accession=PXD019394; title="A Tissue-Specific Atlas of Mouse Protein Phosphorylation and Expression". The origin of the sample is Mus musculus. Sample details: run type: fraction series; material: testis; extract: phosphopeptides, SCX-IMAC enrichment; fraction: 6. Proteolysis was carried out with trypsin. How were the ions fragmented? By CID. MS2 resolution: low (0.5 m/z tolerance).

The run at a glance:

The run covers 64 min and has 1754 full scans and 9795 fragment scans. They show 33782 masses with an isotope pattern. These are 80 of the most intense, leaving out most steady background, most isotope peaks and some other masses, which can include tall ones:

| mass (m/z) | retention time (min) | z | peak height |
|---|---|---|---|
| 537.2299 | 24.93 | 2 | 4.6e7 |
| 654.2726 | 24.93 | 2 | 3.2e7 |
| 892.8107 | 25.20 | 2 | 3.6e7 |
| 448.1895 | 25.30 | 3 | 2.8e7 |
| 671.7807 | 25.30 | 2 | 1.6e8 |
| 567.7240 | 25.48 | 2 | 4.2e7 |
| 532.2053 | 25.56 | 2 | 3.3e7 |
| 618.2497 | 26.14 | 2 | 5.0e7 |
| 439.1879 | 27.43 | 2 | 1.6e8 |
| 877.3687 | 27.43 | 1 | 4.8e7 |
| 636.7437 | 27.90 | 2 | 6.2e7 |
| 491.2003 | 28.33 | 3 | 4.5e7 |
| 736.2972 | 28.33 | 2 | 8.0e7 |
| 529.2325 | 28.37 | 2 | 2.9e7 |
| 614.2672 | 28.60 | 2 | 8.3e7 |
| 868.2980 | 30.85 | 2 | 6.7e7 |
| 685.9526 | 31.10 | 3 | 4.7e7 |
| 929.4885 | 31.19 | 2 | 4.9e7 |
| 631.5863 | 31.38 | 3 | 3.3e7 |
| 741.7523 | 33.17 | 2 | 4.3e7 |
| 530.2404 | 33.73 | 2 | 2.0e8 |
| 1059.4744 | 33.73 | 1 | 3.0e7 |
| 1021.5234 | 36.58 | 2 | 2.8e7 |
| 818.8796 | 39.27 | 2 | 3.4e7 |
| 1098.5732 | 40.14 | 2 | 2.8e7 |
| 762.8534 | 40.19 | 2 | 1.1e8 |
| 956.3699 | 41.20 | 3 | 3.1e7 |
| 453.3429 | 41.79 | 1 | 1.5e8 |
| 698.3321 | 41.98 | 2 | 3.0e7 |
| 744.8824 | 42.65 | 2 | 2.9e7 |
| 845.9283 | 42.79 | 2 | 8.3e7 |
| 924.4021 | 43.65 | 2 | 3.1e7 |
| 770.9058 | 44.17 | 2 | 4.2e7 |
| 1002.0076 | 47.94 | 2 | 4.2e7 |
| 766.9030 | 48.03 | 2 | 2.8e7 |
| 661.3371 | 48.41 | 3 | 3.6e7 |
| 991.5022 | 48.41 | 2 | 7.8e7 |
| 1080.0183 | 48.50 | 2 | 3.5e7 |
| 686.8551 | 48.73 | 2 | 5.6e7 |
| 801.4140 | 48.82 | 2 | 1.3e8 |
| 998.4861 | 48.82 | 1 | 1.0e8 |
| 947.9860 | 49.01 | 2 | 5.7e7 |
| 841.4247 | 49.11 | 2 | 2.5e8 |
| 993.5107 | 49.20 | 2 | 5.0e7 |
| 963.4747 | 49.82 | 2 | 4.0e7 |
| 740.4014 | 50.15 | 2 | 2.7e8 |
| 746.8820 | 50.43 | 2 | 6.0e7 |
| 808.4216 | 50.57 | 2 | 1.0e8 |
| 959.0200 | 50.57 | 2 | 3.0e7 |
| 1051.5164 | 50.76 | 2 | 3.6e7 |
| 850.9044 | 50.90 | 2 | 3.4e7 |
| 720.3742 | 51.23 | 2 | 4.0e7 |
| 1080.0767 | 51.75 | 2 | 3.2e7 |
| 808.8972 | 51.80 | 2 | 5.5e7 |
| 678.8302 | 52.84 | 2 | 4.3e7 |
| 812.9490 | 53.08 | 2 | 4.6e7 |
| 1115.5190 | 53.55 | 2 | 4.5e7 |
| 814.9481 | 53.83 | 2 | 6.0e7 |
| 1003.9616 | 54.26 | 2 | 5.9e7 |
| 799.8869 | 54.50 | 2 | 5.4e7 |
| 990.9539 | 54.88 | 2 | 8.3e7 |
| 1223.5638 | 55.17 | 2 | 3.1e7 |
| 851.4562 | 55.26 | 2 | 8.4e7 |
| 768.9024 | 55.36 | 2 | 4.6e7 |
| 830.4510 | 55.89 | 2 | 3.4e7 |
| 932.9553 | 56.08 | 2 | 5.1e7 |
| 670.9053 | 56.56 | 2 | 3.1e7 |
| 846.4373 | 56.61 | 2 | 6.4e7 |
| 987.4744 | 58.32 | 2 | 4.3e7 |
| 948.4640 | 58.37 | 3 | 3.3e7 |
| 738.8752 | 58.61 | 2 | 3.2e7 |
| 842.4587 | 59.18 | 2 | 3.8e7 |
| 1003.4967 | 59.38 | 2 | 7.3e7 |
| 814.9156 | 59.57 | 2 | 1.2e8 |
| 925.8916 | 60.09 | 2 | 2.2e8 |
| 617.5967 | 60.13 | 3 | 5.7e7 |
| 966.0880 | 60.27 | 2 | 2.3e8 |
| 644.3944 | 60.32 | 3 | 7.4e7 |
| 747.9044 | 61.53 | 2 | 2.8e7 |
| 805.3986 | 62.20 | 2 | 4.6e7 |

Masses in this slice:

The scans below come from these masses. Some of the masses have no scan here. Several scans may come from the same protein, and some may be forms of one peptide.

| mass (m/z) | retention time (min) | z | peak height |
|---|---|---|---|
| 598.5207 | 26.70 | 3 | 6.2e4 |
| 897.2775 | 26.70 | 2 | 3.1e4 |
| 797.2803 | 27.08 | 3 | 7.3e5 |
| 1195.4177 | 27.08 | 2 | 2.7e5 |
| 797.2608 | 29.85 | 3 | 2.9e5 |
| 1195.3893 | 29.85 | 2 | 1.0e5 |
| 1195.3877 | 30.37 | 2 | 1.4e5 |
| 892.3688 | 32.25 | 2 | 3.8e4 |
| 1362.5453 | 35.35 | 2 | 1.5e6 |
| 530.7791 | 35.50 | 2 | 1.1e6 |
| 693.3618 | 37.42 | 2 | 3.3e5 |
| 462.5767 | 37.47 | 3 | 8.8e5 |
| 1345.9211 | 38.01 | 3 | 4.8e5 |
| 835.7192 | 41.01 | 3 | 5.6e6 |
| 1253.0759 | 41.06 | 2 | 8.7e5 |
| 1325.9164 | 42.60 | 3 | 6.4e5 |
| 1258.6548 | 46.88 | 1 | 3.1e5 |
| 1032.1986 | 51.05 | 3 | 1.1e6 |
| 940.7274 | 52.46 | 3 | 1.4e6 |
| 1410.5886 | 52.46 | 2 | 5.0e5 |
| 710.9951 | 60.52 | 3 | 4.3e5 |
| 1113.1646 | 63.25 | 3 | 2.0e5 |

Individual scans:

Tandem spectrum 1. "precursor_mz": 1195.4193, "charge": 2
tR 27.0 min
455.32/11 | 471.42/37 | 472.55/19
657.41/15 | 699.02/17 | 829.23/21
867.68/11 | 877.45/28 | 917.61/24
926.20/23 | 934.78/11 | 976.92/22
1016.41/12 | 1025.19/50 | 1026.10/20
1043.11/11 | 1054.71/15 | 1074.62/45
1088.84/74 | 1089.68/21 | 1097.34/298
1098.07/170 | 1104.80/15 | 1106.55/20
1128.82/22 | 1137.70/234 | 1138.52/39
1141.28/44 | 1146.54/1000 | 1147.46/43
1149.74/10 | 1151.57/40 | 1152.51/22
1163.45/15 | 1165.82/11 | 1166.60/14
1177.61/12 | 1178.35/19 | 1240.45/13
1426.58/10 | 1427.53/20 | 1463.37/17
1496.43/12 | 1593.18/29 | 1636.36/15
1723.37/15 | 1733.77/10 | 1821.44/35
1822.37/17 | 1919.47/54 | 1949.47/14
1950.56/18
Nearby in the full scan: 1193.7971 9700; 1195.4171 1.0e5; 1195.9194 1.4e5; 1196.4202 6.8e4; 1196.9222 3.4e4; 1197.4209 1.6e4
Best hit: IET[+79.9663]DEES[+79.9663]C[+57.0215]DNAHGDADQPAR
P(correct): 99%
From: Remodeling and spacing factor 1 (Rsf1, E9PWW9)
Assigned peaks: 471.42 = y4, 829.23 = y8, 877.45 = y16-H3PO4 2+, 926.20 = y16 2+, 1025.19 = y18-H3PO4 2+, 1074.62 = y18 2+, 1141.28 = b9-H3PO4, 1146.54 = prec-H3PO4 2+, 1151.57 = y11, 1152.51 = y11 iso1, 1463.37 = b12-H3PO4, 1821.44 = b16-H3PO4, 1822.37 = b16-H3PO4 iso1, 1919.47 = b16, 1949.47 = b17-H3PO4, 1950.56 = b17-H3PO4 iso1

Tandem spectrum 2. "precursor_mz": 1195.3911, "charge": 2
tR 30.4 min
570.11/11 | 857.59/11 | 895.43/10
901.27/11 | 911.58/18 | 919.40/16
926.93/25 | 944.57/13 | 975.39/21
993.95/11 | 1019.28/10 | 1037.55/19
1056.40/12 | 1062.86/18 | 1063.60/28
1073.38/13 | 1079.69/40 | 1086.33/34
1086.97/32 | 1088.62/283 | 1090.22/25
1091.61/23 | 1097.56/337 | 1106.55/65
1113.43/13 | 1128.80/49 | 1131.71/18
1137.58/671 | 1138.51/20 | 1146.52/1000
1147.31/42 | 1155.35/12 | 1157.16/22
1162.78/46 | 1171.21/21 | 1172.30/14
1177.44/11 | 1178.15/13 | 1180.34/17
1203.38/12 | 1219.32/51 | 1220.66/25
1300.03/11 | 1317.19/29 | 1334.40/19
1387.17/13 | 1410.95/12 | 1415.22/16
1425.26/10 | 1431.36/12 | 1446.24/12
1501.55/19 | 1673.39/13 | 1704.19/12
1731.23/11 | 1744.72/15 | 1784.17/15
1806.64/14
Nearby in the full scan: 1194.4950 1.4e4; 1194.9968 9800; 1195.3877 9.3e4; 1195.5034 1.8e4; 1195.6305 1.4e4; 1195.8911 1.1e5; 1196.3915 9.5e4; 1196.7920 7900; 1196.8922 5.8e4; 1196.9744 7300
Best hit: AFGES[+79.9663]STES[+79.9663]DEDEEEGC[+57.0215]SHK
P(correct): 35%
Lower-ranked matches: AFGESS[+79.9663]TES[+79.9663]DEDEEEGC[+57.0215]SHK - 25%; AFGESST[+79.9663]ES[+79.9663]DEDEEEGC[+57.0215]SHK - 15%; AFGES[+79.9663]S[+79.9663]TESDEDEEEGC[+57.0215]SHK - 10%
From: E3 ubiquitin-protein ligase PPP1R11 (Ppp1r11, Q8K1L5)
Assigned peaks (first sequence): 975.39 = y8, 1086.33 = y18 2+, 1090.22 = y9, 1146.52 = prec-H3PO4 2+, 1171.21 = b10, 1172.30 = b10 iso1, 1219.32 = y10, 1317.19 = b12-H3PO4

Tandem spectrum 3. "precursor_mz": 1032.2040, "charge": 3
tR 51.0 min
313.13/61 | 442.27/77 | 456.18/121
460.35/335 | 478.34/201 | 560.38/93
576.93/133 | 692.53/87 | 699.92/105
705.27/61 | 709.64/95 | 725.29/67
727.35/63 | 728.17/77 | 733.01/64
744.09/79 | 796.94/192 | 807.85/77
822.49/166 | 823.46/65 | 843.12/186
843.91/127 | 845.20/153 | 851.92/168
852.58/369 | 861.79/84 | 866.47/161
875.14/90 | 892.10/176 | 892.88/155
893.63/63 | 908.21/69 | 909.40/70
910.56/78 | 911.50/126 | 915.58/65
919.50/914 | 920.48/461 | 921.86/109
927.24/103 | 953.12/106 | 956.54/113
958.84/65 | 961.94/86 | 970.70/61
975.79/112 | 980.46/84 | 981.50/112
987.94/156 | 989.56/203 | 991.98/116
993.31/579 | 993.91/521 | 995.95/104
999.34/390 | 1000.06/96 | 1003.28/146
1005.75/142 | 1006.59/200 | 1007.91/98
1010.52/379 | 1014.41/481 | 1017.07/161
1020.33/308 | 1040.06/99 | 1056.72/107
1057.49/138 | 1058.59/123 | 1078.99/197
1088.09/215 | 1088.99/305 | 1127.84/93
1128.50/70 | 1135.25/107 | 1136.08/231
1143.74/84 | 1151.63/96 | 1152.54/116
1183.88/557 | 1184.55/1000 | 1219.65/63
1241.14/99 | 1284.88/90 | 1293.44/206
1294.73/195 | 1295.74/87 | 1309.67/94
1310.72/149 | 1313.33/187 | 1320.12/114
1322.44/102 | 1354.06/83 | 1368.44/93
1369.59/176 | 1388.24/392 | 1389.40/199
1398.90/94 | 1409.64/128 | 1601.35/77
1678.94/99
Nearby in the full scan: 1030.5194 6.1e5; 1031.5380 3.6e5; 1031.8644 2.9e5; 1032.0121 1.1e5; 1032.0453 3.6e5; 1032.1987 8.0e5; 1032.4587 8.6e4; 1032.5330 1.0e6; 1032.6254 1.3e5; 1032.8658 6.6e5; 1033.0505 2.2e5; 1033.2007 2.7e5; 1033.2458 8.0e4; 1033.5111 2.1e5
Best hit: LSGINEIPRPFS[+79.9663]PPVTSNTSPPPTAPLAR via the M+1 peak
P(correct): 95%
From: F-BAR domain only protein 2 (Fcho2, Q3UQN2)
Assigned peaks: 456.18 = y4, 460.35 = y9 2+, 705.27 = y14 2+, 725.29 = y7, 727.35 = b7, 822.49 = y8, 823.46 = y8 iso1, 843.12 = b15 2+ or y17-H2O 2+, 851.92 = y17 2+, 919.50 = y9, 920.48 = y9 iso1, 980.46 = b9, 989.56 = y10-NH3, 993.91 = b18 2+, 999.34 = prec-H3PO4 3+, 1006.59 = y10, 1057.49 = y20 2+, 1078.99 = b20-H2O 2+, 1183.88 = y22 2+, 1241.14 = y23 2+, 1310.72 = b25-H2O 2+, 1313.33 = y25-H3PO4 2+, 1320.12 = b25 2+, 1368.44 = b26 2+, 1409.64 = y14

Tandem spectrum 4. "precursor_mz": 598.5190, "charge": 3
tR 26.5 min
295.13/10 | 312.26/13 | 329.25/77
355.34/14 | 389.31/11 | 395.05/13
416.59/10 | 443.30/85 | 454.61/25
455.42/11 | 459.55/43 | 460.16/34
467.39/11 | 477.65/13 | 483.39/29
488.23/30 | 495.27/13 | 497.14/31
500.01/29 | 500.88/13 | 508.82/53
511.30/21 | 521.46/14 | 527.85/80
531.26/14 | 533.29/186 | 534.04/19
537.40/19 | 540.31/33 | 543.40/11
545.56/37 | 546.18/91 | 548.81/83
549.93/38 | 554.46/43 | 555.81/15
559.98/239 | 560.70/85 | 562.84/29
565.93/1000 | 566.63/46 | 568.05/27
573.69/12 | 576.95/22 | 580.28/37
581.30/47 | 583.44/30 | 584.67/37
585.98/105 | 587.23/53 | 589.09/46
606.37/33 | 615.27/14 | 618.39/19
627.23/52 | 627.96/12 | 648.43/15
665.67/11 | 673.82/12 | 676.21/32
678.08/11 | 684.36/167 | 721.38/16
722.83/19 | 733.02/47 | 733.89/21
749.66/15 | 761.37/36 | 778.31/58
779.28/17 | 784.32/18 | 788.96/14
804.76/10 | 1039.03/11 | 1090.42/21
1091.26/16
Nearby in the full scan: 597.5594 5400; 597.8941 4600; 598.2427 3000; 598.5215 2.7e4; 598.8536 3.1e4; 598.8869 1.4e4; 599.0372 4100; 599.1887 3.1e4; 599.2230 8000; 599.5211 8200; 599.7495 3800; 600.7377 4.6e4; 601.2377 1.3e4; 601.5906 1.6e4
Best hit: S[+79.9663]C[+57.0215]DYGDVSQC[+57.0215]GET[+79.9663]R
P(correct): 40%
Lower-ranked matches: S[+79.9663]C[+57.0215]DYGDVS[+79.9663]QC[+57.0215]GETR - 35%
From: Zinc finger protein 952 (Zfp952, B0V2W4), if the peptide is right
Assigned peaks (first sequence): 443.30 = b3, 508.82 = y8 2+, 546.18 = y10-H3PO4 2+ or b9 2+, 565.93 = prec-H3PO4 3+, 585.98 = y10-H2O 2+, 676.21 = y11 2+, 684.36 = y5-H2O, 761.37 = b13-H3PO4 2+, 778.31 = b6, 1090.42 = y10-H3PO4, 1091.26 = y10-H3PO4 iso1

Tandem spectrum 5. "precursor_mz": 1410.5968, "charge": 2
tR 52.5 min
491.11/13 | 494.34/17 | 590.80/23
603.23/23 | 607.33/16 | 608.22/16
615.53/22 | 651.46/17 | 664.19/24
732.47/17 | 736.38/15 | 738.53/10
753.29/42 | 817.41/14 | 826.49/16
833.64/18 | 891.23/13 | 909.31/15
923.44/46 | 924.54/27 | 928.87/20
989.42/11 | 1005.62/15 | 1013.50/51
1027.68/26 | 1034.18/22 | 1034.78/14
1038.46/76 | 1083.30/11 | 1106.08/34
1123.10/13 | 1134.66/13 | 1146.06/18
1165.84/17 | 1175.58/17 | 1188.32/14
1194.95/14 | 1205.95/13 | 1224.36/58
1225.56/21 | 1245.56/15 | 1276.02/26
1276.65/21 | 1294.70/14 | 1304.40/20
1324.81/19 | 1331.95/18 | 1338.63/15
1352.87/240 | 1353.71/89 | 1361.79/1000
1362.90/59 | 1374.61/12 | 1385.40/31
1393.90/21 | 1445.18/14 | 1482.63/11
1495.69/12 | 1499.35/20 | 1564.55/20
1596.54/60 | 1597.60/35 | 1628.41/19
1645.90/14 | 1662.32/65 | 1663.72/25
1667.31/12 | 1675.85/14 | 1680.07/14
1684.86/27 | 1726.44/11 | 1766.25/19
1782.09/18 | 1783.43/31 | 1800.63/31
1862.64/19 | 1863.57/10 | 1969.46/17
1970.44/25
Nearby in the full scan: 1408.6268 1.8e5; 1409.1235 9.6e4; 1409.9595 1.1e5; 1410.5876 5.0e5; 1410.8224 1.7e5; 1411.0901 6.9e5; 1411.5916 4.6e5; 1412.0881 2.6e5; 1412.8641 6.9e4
Best hit: NGYGFVEFEDS[+79.9663]RDADDAVYELNSK
P(correct): 99%
From: Serine/arginine-rich splicing factor 6 (Srsf6, Q3TWW8)
Assigned peaks: 753.29 = y6, 923.44 = y8, 924.54 = y8 iso1, 1038.46 = y9, 1276.02 = y22-H3PO4 2+, 1361.79 = prec-H3PO4 2+, 1596.54 = b13, 1597.60 = b13 iso1

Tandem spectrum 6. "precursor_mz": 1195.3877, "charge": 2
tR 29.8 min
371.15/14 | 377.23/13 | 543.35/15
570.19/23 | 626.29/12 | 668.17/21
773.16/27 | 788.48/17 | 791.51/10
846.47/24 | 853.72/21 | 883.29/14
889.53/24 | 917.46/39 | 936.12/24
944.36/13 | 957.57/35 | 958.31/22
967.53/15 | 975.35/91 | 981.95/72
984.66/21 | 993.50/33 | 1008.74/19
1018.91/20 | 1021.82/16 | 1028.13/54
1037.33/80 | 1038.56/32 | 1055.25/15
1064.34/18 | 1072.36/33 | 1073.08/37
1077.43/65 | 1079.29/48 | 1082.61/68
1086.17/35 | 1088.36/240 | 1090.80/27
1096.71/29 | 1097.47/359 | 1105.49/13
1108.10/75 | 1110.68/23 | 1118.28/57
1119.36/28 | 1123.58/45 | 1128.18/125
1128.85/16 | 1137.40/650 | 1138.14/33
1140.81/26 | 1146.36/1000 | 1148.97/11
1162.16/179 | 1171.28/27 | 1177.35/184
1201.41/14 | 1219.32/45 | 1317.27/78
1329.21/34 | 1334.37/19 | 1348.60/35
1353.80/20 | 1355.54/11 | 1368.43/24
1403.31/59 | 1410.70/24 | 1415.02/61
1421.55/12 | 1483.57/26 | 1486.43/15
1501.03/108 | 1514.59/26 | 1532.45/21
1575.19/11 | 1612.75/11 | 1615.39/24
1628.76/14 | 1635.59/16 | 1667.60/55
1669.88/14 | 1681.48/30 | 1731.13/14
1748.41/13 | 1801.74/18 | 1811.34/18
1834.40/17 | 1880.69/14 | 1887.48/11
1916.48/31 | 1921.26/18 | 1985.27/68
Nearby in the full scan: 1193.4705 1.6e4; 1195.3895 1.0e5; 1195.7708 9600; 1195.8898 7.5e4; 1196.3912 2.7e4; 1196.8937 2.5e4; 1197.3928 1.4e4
Best hit: AFGES[+79.9663]STES[+79.9663]DEDEEEGC[+57.0215]SHK
P(correct): 50%
Lower-ranked matches: AFGESS[+79.9663]TES[+79.9663]DEDEEEGC[+57.0215]SHK - 30%; AFGESST[+79.9663]ES[+79.9663]DEDEEEGC[+57.0215]SHK - 5%
From: E3 ubiquitin-protein ligase PPP1R11 (Ppp1r11, Q8K1L5)
Assigned peaks (first sequence): 975.35 = y8, 1028.13 = a9, 1086.17 = y18 2+, 1110.68 = y19-H3PO4 2+, 1146.36 = prec-H3PO4 2+, 1219.32 = y10, 1403.31 = y12-H3PO4, 1415.02 = b12, 1501.03 = y12, 1532.45 = y13-H3PO4, 1575.19 = b14-H3PO4, 1887.48 = y16-H3PO4, 1921.26 = b17-H3PO4, 1985.27 = y16

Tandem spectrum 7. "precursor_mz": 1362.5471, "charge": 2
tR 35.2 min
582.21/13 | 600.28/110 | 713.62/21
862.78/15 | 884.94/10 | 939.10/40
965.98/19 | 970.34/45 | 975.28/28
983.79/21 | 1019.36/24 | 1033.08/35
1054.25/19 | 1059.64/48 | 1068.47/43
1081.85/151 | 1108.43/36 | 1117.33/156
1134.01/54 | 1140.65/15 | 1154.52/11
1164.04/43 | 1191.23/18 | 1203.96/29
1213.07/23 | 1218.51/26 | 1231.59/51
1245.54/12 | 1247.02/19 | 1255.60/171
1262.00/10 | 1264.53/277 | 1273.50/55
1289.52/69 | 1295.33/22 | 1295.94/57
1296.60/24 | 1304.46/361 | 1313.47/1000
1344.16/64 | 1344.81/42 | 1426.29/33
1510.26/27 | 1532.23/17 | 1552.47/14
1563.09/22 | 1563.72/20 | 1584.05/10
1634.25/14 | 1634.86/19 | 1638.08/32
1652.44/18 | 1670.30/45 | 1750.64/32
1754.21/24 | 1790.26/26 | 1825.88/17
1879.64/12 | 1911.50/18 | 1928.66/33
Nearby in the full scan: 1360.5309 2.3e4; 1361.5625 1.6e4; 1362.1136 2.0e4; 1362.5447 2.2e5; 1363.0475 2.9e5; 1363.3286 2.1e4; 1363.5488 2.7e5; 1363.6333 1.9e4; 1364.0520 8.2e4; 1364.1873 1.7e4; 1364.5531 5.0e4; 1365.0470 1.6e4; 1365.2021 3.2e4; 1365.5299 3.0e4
Best hit: SNSSDAPGEES[+79.9663]SS[+79.9663]ETEKEIPVEQK
P(correct): 30%
Lower-ranked matches: SNSSDAPGEES[+79.9663]S[+79.9663]SETEKEIPVEQK - 25%; SNSSDAPGEESS[+79.9663]S[+79.9663]ETEKEIPVEQK - 20%; SNSSDAPGEES[+79.9663]SSET[+79.9663]EKEIPVEQK - 10%
From: Nucleolar RNA helicase 2 (Ddx21, Q9JIK5)
Assigned peaks (first sequence): 600.28 = y5, 713.62 = y6, 1033.08 = y18-H3PO4 2+, 1068.47 = y19-H3PO4 2+, 1081.85 = y18 2+, 1108.43 = y19-H2O 2+, 1117.33 = y19 2+, 1213.07 = y22-H3PO4 2+, 1218.51 = y21 2+, 1289.52 = b23 2+, 1313.47 = prec-H3PO4 2+, 1426.29 = b14-H3PO4, 1750.64 = y14

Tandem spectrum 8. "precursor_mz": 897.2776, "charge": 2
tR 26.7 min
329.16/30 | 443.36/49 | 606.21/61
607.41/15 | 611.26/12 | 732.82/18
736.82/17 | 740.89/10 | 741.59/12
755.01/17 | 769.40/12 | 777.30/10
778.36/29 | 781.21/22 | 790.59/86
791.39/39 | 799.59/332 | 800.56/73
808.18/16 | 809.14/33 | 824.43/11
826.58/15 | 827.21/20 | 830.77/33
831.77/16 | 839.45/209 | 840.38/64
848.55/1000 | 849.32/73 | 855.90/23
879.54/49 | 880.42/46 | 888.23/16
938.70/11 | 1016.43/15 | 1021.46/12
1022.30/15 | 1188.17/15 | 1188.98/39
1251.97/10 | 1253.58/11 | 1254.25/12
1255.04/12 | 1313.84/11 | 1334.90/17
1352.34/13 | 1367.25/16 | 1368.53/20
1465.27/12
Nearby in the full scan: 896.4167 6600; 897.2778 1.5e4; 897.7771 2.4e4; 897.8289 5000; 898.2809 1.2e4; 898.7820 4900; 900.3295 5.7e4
Best hit: S[+79.9663]C[+57.0215]DYGDVSQC[+57.0215]GET[+79.9663]R
P(correct): 60%
Lower-ranked matches: S[+79.9663]C[+57.0215]DYGDVS[+79.9663]QC[+57.0215]GETR - 25%
From: Zinc finger protein 952 (Zfp952, B0V2W4)
Assigned peaks (first sequence): 443.36 = b3, 606.21 = b4, 607.41 = b4 iso1, 778.36 = b6, 848.55 = prec-H3PO4 2+, 1368.53 = y12-H3PO4

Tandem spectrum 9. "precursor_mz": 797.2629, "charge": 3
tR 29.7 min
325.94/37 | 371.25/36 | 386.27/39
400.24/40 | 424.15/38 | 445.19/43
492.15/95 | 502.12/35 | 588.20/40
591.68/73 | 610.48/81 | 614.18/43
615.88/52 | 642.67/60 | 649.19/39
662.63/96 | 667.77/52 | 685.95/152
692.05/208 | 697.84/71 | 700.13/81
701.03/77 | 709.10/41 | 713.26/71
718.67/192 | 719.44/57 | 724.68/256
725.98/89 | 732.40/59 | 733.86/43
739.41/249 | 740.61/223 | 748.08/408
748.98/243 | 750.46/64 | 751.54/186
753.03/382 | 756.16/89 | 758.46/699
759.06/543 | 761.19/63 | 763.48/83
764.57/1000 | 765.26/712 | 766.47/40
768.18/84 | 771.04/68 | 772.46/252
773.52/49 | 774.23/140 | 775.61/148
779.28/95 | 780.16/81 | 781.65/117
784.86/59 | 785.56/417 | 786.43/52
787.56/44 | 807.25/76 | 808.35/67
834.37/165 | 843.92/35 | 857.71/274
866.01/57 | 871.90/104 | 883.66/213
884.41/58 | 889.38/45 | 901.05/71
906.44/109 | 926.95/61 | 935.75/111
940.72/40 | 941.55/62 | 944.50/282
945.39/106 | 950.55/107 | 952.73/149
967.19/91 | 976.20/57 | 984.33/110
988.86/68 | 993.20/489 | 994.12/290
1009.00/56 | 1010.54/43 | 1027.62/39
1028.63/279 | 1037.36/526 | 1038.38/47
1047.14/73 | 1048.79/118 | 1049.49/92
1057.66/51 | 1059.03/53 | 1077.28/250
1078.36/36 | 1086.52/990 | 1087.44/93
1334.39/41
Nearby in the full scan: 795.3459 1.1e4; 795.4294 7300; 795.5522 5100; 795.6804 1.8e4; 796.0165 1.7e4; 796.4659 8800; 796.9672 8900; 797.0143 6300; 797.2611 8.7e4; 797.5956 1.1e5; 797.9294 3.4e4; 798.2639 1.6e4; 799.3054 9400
Best hit: AFGESST[+79.9663]ES[+79.9663]DEDEEEGC[+57.0215]SHK
P(correct): 45%
Lower-ranked matches: AFGESS[+79.9663]TES[+79.9663]DEDEEEGC[+57.0215]SHK - 40%; AFGESS[+79.9663]T[+79.9663]ESDEDEEEGC[+57.0215]SHK - 5%
From: E3 ubiquitin-protein ligase PPP1R11 (Ppp1r11, Q8K1L5)
Assigned peaks (first sequence): 371.25 = y3, 492.15 = b5, 588.20 = y5, 610.48 = y10 2+, 667.77 = y11 2+, 724.68 = y18 3+, 751.54 = y12 2+, 764.57 = prec-H3PO4 3+, 889.38 = b8, 906.44 = y14 2+, 944.50 = y16-H3PO4 2+, 993.20 = y16 2+, 1009.00 = y17-H3PO4 2+, 1037.36 = y18-H3PO4 2+, 1086.52 = y18 2+, 1334.39 = y11

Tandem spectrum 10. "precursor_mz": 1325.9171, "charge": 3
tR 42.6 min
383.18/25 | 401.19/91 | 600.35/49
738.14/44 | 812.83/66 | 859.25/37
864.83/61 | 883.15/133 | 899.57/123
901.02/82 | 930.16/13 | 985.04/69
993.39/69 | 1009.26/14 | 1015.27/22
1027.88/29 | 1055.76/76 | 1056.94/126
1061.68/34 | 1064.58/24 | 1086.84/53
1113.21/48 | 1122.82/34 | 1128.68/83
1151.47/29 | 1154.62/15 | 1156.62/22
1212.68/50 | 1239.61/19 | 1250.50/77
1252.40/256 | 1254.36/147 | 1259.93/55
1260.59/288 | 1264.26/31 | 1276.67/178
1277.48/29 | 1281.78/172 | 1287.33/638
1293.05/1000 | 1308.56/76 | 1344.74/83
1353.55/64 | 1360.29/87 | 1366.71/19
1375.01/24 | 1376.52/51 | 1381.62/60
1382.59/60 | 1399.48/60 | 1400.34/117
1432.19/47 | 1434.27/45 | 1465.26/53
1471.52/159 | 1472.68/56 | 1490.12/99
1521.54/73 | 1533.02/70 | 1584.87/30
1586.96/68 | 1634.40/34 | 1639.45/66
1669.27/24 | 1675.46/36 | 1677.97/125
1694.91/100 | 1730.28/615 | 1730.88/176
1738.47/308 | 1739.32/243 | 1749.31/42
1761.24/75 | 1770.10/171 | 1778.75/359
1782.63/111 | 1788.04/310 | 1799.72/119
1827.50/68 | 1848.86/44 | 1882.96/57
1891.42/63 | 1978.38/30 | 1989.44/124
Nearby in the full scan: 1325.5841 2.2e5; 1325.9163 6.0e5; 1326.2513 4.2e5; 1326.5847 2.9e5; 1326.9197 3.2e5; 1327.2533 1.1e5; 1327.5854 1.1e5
Best hit: KQQGLDDAEQGS[+79.9663]LS[+79.9663]DDAASVSQIQSQTQSPQSVPER via the M+1 peak
P(correct): 45%
Lower-ranked matches: KQQGLDDAEQGSLS[+79.9663]DDAAS[+79.9663]VSQIQSQTQSPQSVPER via the M+1 peak - 15%; KQQGLDDAEQGS[+79.9663]LSDDAAS[+79.9663]VSQIQSQTQSPQSVPER via the M+1 peak - 10%; KQQGLDDAEQGS[+79.9663]LS[+79.9663]DDAASVSQIQSQ[+0.9840]TQSPQSVPER - 5%
From: Gamma-adducin (Add3, Q9QYB5), if the peptide is right
Assigned peaks (first sequence): 383.18 = y3-H2O, 401.19 = y3, 993.39 = y18 2+, 1064.58 = y20 2+, 1122.82 = b21-H2O 2+, 1128.68 = y10, 1239.61 = b12-H3PO4, 1252.40 = b23 2+, 1254.36 = y23-NH3 2+ or y23-H2O 2+, 1293.05 = prec-H3PO4 3+, 1360.29 = b25 2+, 1375.01 = b26-H3PO4 2+, 1471.52 = y13, 1472.68 = y13 iso1, 1490.12 = b28-H3PO4 2+, 1533.02 = b29-H3PO4 2+, 1634.40 = b15-H3PO4, 1694.91 = b31 2+, 1738.47 = b32 2+, 1778.75 = b33-H2O 2+, 1782.63 = y16-NH3, 1788.04 = b33 2+, 1799.72 = y16, 1989.44 = b18

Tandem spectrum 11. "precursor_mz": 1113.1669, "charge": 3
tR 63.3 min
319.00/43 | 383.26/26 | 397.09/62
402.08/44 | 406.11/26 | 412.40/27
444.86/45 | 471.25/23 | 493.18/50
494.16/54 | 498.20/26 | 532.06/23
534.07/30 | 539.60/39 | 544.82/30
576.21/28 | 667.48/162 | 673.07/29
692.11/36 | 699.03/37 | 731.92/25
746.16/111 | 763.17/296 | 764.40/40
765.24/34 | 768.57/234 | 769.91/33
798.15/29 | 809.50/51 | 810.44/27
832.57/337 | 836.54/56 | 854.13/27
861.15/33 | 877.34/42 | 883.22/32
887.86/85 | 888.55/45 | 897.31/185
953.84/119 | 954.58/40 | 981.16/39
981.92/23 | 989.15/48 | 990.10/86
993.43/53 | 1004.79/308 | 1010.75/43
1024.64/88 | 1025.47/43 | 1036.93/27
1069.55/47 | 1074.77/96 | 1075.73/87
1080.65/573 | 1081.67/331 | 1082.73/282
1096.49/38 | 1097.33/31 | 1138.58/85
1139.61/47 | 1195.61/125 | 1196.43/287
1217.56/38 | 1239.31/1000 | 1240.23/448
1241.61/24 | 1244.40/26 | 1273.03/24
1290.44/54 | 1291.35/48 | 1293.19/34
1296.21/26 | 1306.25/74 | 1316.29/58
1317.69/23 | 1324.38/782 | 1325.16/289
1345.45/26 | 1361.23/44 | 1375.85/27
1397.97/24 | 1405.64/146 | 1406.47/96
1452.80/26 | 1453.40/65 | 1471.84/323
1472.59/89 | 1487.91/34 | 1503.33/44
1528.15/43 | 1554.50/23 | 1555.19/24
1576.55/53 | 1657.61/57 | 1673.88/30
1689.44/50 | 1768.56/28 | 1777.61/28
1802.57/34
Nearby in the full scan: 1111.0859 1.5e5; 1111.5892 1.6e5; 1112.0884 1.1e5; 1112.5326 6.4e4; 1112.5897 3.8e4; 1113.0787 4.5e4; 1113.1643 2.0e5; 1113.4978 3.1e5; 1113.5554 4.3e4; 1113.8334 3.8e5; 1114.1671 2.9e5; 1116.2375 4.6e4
Best hit: NDS[+79.9663]MYGISNLDAAIEGASDDMTVVDAASLRR
P(correct): 98%
From: Isoform 4 of Mitochondrial fission factor (Mff, Q6PCP5-4)
Assigned peaks: 397.09 = b3, 667.48 = y12 2+, 763.17 = b7-H3PO4, 768.57 = y14 2+, 832.57 = y16 2+, 861.15 = b7, 897.31 = y17 2+, 953.84 = y18 2+ or b19-H3PO4 2+, 989.15 = y19 2+, 1024.64 = y20 2+, 1080.65 = prec-H3PO4 3+, 1138.58 = y22 2+, 1195.61 = y23 2+, 1239.31 = y24 2+, 1290.44 = b11, 1291.35 = b11 iso1, 1324.38 = y26 2+, 1405.64 = y27 2+

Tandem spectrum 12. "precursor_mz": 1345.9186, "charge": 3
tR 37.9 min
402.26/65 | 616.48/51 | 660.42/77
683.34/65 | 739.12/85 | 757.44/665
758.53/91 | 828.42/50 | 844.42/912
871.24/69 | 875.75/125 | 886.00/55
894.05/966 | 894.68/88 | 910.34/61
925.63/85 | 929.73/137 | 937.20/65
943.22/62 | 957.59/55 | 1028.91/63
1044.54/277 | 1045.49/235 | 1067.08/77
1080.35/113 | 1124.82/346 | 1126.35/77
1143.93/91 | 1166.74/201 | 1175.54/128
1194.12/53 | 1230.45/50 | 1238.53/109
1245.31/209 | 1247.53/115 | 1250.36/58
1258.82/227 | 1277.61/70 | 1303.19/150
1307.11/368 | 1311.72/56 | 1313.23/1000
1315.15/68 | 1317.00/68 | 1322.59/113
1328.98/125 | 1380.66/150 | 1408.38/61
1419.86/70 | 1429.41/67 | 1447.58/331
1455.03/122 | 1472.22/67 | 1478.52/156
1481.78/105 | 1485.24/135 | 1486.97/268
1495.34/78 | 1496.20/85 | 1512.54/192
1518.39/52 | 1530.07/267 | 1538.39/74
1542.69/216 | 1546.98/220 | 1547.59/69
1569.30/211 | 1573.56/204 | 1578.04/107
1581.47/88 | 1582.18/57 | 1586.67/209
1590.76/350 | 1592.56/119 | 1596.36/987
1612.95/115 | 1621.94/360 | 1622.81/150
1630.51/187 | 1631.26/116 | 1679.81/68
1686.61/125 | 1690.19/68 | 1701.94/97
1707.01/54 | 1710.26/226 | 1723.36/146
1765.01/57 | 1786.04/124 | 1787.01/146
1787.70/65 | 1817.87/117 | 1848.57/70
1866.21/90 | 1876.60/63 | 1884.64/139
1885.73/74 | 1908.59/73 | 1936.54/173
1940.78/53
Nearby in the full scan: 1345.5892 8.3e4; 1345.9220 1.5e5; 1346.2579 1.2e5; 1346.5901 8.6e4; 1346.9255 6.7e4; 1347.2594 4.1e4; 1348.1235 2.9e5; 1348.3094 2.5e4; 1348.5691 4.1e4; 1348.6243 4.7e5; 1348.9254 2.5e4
Best hit: AETVSQSQKS[+79.9663]PVSNYSEC[+57.0215]DAPGNSNSSVSISPPAESEK via the M+1 peak
P(correct): 55%
Lower-ranked matches: AETVSQS[+79.9663]QKSPVSNYSEC[+57.0215]DAPGNSNSSVSISPPAESEK via the M+1 peak - 30%
From: MKIAA3013 protein (Scaf11, Q6ZPE9)
Assigned peaks (first sequence): 660.42 = y6, 757.44 = y7, 758.53 = y7 iso1, 844.42 = y8, 894.05 = y18 2+, 929.73 = y19 2+, 957.59 = y9, 1044.54 = y10, 1067.08 = y21 2+, 1080.35 = b19-H2O 2+, 1124.82 = b20 2+ or b21-H3PO4 2+, 1126.35 = b10, 1230.45 = y12, 1245.31 = y35 3+, 1247.53 = y24-H2O 2+, 1311.72 = b13-H3PO4, 1313.23 = prec-H3PO4 3+, 1322.59 = b12, 1447.58 = b28-H3PO4 2+, 1455.03 = y28 2+, 1496.20 = b28 2+, 1547.59 = b30-H3PO4 2+, 1590.76 = b31-H3PO4 2+, 1596.36 = b30 2+, 1686.61 = b15, 1710.26 = y32 2+, 1723.36 = b34-H3PO4 2+, 1787.70 = b35-H3PO4 2+, 1817.87 = y34 2+

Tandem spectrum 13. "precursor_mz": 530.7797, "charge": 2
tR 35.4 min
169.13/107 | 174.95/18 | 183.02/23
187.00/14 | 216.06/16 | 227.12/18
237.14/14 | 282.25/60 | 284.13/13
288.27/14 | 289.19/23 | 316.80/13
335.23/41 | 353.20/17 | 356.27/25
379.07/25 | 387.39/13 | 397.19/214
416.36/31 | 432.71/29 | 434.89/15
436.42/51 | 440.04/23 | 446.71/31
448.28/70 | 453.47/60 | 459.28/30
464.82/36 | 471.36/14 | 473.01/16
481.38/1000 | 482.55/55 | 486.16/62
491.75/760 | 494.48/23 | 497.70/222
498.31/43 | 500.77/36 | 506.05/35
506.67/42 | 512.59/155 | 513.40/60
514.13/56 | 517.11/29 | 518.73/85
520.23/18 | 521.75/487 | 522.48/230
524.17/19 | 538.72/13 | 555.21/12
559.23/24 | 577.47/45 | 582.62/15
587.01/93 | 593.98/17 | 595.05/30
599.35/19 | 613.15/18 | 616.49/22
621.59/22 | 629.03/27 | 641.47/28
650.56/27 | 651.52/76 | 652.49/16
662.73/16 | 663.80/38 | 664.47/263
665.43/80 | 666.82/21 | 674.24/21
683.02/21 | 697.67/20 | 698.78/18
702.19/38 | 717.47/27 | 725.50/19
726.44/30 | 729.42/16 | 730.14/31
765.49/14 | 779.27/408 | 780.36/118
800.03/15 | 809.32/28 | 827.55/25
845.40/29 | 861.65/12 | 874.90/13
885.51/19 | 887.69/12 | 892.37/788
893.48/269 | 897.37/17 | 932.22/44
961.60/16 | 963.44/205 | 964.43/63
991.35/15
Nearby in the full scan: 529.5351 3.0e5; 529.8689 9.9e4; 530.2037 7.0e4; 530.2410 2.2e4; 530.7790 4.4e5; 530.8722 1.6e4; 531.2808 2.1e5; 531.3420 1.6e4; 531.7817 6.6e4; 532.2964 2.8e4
Best hit: PALDSELTSK
P(correct): 99%
From: Dipeptidyl peptidase 3 (Dpp3, Q99KK7)
Assigned peaks: 169.13 = b2, 282.25 = b3, 335.23 = y3, 379.07 = b4-H2O, 397.19 = b4, 448.28 = y4, 521.75 = prec-H2O 2+, 559.23 = y5-H2O, 664.47 = y6, 665.43 = y6 iso1, 726.44 = b7, 779.27 = y7, 780.36 = y7 iso1, 809.32 = b8-H2O, 827.55 = b8, 892.37 = y8, 893.48 = y8 iso1, 963.44 = y9, 964.43 = y9 iso1

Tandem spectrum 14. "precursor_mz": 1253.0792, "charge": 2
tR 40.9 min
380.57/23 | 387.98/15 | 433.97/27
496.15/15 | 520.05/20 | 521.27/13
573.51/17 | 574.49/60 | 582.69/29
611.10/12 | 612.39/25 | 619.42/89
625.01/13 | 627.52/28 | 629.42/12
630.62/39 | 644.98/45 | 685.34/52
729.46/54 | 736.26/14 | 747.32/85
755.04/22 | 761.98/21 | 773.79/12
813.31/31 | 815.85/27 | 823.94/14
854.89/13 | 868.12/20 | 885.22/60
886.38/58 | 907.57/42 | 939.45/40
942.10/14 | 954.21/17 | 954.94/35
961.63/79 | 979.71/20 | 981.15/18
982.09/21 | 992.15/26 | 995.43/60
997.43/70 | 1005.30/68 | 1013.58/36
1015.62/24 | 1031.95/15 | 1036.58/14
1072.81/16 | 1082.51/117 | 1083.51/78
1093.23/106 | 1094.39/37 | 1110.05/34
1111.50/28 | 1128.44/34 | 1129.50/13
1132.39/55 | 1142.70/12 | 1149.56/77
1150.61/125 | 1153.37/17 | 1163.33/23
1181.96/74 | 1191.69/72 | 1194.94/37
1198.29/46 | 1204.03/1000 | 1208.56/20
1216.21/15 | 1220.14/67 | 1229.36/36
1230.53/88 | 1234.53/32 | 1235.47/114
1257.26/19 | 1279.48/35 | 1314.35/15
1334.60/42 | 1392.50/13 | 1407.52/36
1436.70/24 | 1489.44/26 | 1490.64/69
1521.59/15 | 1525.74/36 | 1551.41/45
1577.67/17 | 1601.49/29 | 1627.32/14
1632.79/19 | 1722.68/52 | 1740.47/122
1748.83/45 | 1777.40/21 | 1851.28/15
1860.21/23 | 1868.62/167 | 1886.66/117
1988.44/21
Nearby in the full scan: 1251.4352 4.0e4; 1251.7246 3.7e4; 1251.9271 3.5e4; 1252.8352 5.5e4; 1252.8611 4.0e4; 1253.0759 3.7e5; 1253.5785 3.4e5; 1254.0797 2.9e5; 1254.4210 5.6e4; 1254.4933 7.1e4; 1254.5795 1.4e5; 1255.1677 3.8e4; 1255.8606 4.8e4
Best hit: LQAADEEEELEGPPSYKPPT[+79.9663]PK
P(correct): 98%
From: Nectin-2 (Nectin2, P32507)
Assigned peaks: 521.27 = y5-H3PO4, 619.42 = y5, 747.32 = y6, 939.45 = y16 2+, 954.94 = y17-H3PO4 2+, 1082.51 = b20-H3PO4 2+, 1111.50 = b10-NH3, 1128.44 = b10, 1129.50 = b10 iso1, 1150.61 = y11-H3PO4, 1191.69 = y10, 1204.03 = prec-H3PO4 2+, 1230.53 = y11-H2O, 1279.48 = y12-H3PO4, 1748.83 = y15, 1868.62 = b17-H2O, 1886.66 = b17

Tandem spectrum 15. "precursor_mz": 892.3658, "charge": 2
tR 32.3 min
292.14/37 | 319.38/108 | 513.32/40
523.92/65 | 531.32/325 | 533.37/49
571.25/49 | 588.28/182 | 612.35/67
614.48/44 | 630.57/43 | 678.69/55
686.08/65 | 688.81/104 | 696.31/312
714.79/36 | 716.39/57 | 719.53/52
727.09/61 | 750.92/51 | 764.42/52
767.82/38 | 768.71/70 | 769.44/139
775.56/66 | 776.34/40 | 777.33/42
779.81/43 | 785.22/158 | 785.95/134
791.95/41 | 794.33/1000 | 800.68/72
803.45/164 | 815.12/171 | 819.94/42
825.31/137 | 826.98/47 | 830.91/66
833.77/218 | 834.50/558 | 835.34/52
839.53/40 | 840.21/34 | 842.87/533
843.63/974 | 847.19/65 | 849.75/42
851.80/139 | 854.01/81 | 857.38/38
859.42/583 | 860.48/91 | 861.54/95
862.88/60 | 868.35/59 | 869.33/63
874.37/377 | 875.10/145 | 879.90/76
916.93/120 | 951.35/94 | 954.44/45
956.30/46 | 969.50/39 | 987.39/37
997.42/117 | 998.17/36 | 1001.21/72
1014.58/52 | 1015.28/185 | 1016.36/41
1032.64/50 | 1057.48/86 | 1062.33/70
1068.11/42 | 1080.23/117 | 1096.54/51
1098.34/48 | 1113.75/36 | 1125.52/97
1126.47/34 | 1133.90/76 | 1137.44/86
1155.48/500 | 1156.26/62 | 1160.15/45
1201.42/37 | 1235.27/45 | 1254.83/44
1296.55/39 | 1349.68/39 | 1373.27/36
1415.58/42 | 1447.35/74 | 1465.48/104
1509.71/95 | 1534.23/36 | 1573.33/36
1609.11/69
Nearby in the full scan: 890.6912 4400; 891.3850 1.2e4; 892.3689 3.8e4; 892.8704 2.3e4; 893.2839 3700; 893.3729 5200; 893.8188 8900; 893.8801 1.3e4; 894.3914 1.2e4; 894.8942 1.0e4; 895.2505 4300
Best hit: YKNS[+79.9663]LETVGT[+79.9663]PDSGR
P(correct): 95%
Lower-ranked matches: Y[+79.9663]KNSLETVGT[+79.9663]PDSGR - 5%
From: Synaptotagmin-7 (Syt7, Q9R0N7)
Assigned peaks (first sequence): 292.14 = b2, 319.38 = y3, 513.32 = y5-H2O, 531.32 = y5, 588.28 = b5-H3PO4, 614.48 = y6-H3PO4, 769.44 = y7, 815.12 = b6, 843.63 = prec-H3PO4 2+, 868.35 = y8, 951.35 = y9-H2O, 969.50 = y9, 997.42 = b8-H2O, 1015.28 = b8, 1016.36 = b8 iso1, 1113.75 = y11-H3PO4, 1155.48 = b10-H3PO4, 1465.48 = b12

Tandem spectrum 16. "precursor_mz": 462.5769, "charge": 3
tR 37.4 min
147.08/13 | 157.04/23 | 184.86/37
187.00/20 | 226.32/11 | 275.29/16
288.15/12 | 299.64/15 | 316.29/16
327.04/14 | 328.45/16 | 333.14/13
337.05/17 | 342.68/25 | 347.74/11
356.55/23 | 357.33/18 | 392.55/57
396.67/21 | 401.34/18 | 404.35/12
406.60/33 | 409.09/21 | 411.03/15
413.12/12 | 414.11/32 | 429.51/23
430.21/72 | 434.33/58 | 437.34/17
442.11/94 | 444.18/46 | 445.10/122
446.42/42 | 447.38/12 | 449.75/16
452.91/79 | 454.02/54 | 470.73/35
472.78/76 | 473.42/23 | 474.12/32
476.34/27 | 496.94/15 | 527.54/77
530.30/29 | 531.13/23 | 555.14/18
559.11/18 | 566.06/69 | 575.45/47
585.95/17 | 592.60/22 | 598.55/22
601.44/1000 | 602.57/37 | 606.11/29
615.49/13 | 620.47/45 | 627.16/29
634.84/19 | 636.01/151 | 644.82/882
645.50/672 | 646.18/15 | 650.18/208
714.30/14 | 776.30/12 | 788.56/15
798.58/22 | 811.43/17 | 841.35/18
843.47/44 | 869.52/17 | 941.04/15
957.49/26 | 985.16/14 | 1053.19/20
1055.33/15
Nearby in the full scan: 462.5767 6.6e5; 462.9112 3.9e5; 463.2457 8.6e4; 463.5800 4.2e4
Best hit: PSAADRNVEIWK
P(correct): 99%
From: Eukaryotic peptide chain release factor subunit 1 (Etf1, Q8BWY3)
Assigned peaks: 157.04 = a2, 442.11 = b5, 446.42 = y3, 447.38 = y3 iso1, 470.73 = b9 2+, 472.78 = y7 2+, 527.54 = b10 2+, 530.30 = y8 2+, 566.06 = y9 2+, 575.45 = y4, 601.44 = y10 2+, 620.47 = b11 2+, 636.01 = y11-H2O 2+, 644.82 = y11 2+

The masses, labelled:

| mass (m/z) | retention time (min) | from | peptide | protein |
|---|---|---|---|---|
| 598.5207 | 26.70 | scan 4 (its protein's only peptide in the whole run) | S[+79.9663]C[+57.0215]DYGDVSQC[+57.0215]GET[+79.9663]R (only a guess) | Zfp952, if the peptide is right (rests on one peptide) |
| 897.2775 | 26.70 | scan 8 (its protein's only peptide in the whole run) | S[+79.9663]C[+57.0215]DYGDVSQC[+57.0215]GET[+79.9663]R (site uncertain) | Zfp952 (rests on one peptide) |
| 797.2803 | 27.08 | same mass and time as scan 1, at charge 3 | IET[+79.9663]DEES[+79.9663]C[+57.0215]DNAHGDADQPAR | Rsf1 |
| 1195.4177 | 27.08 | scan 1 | IET[+79.9663]DEES[+79.9663]C[+57.0215]DNAHGDADQPAR | Rsf1 |
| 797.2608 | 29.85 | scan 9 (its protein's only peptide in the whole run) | AFGESST[+79.9663]ES[+79.9663]DEDEEEGC[+57.0215]SHK (site uncertain) | Ppp1r11 (rests on one peptide) |
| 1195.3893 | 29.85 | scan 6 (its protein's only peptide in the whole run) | AFGES[+79.9663]STES[+79.9663]DEDEEEGC[+57.0215]SHK (site uncertain) | Ppp1r11 (rests on one peptide) |
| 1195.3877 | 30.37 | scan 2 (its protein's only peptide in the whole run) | AFGES[+79.9663]STES[+79.9663]DEDEEEGC[+57.0215]SHK (site uncertain) | Ppp1r11 (rests on one peptide) |
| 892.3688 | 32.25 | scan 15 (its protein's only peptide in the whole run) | YKNS[+79.9663]LETVGT[+79.9663]PDSGR (site uncertain) | Syt7 (rests on one peptide) |
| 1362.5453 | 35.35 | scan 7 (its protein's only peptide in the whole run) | SNSSDAPGEES[+79.9663]SS[+79.9663]ETEKEIPVEQK (site uncertain) | Ddx21 (rests on one peptide) |
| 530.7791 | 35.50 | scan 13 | PALDSELTSK | Dpp3 |
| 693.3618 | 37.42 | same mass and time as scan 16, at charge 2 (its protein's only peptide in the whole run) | PSAADRNVEIWK | Etf1 (rests on one peptide) |
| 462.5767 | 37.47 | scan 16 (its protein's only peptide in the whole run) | PSAADRNVEIWK | Etf1 (rests on one peptide) |
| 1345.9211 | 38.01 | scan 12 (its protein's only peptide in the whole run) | AETVSQSQKS[+79.9663]PVSNYSEC[+57.0215]DAPGNSNSSVSISPPAESEK via the M+1 peak (site uncertain) | Scaf11 (rests on one peptide) |
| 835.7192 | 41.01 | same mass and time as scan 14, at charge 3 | LQAADEEEELEGPPSYKPPT[+79.9663]PK | Nectin2 |
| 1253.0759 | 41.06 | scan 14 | LQAADEEEELEGPPSYKPPT[+79.9663]PK | Nectin2 |
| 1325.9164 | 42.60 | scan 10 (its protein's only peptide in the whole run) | KQQGLDDAEQGS[+79.9663]LS[+79.9663]DDAASVSQIQSQTQSPQSVPER via the M+1 peak (only a guess) | Add3, if the peptide is right (rests on one peptide) |
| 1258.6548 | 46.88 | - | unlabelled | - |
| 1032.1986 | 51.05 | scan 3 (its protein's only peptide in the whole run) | LSGINEIPRPFS[+79.9663]PPVTSNTSPPPTAPLAR via the M+1 peak | Fcho2 (rests on one peptide) |
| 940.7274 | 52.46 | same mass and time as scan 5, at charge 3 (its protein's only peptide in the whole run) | NGYGFVEFEDS[+79.9663]RDADDAVYELNSK | Srsf6 (rests on one peptide) |
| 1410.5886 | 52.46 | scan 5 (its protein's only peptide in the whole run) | NGYGFVEFEDS[+79.9663]RDADDAVYELNSK | Srsf6 (rests on one peptide) |
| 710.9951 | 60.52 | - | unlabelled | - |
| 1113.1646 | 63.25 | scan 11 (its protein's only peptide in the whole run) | NDS[+79.9663]MYGISNLDAAIEGASDDMTVVDAASLRR | Mff (rests on one peptide) |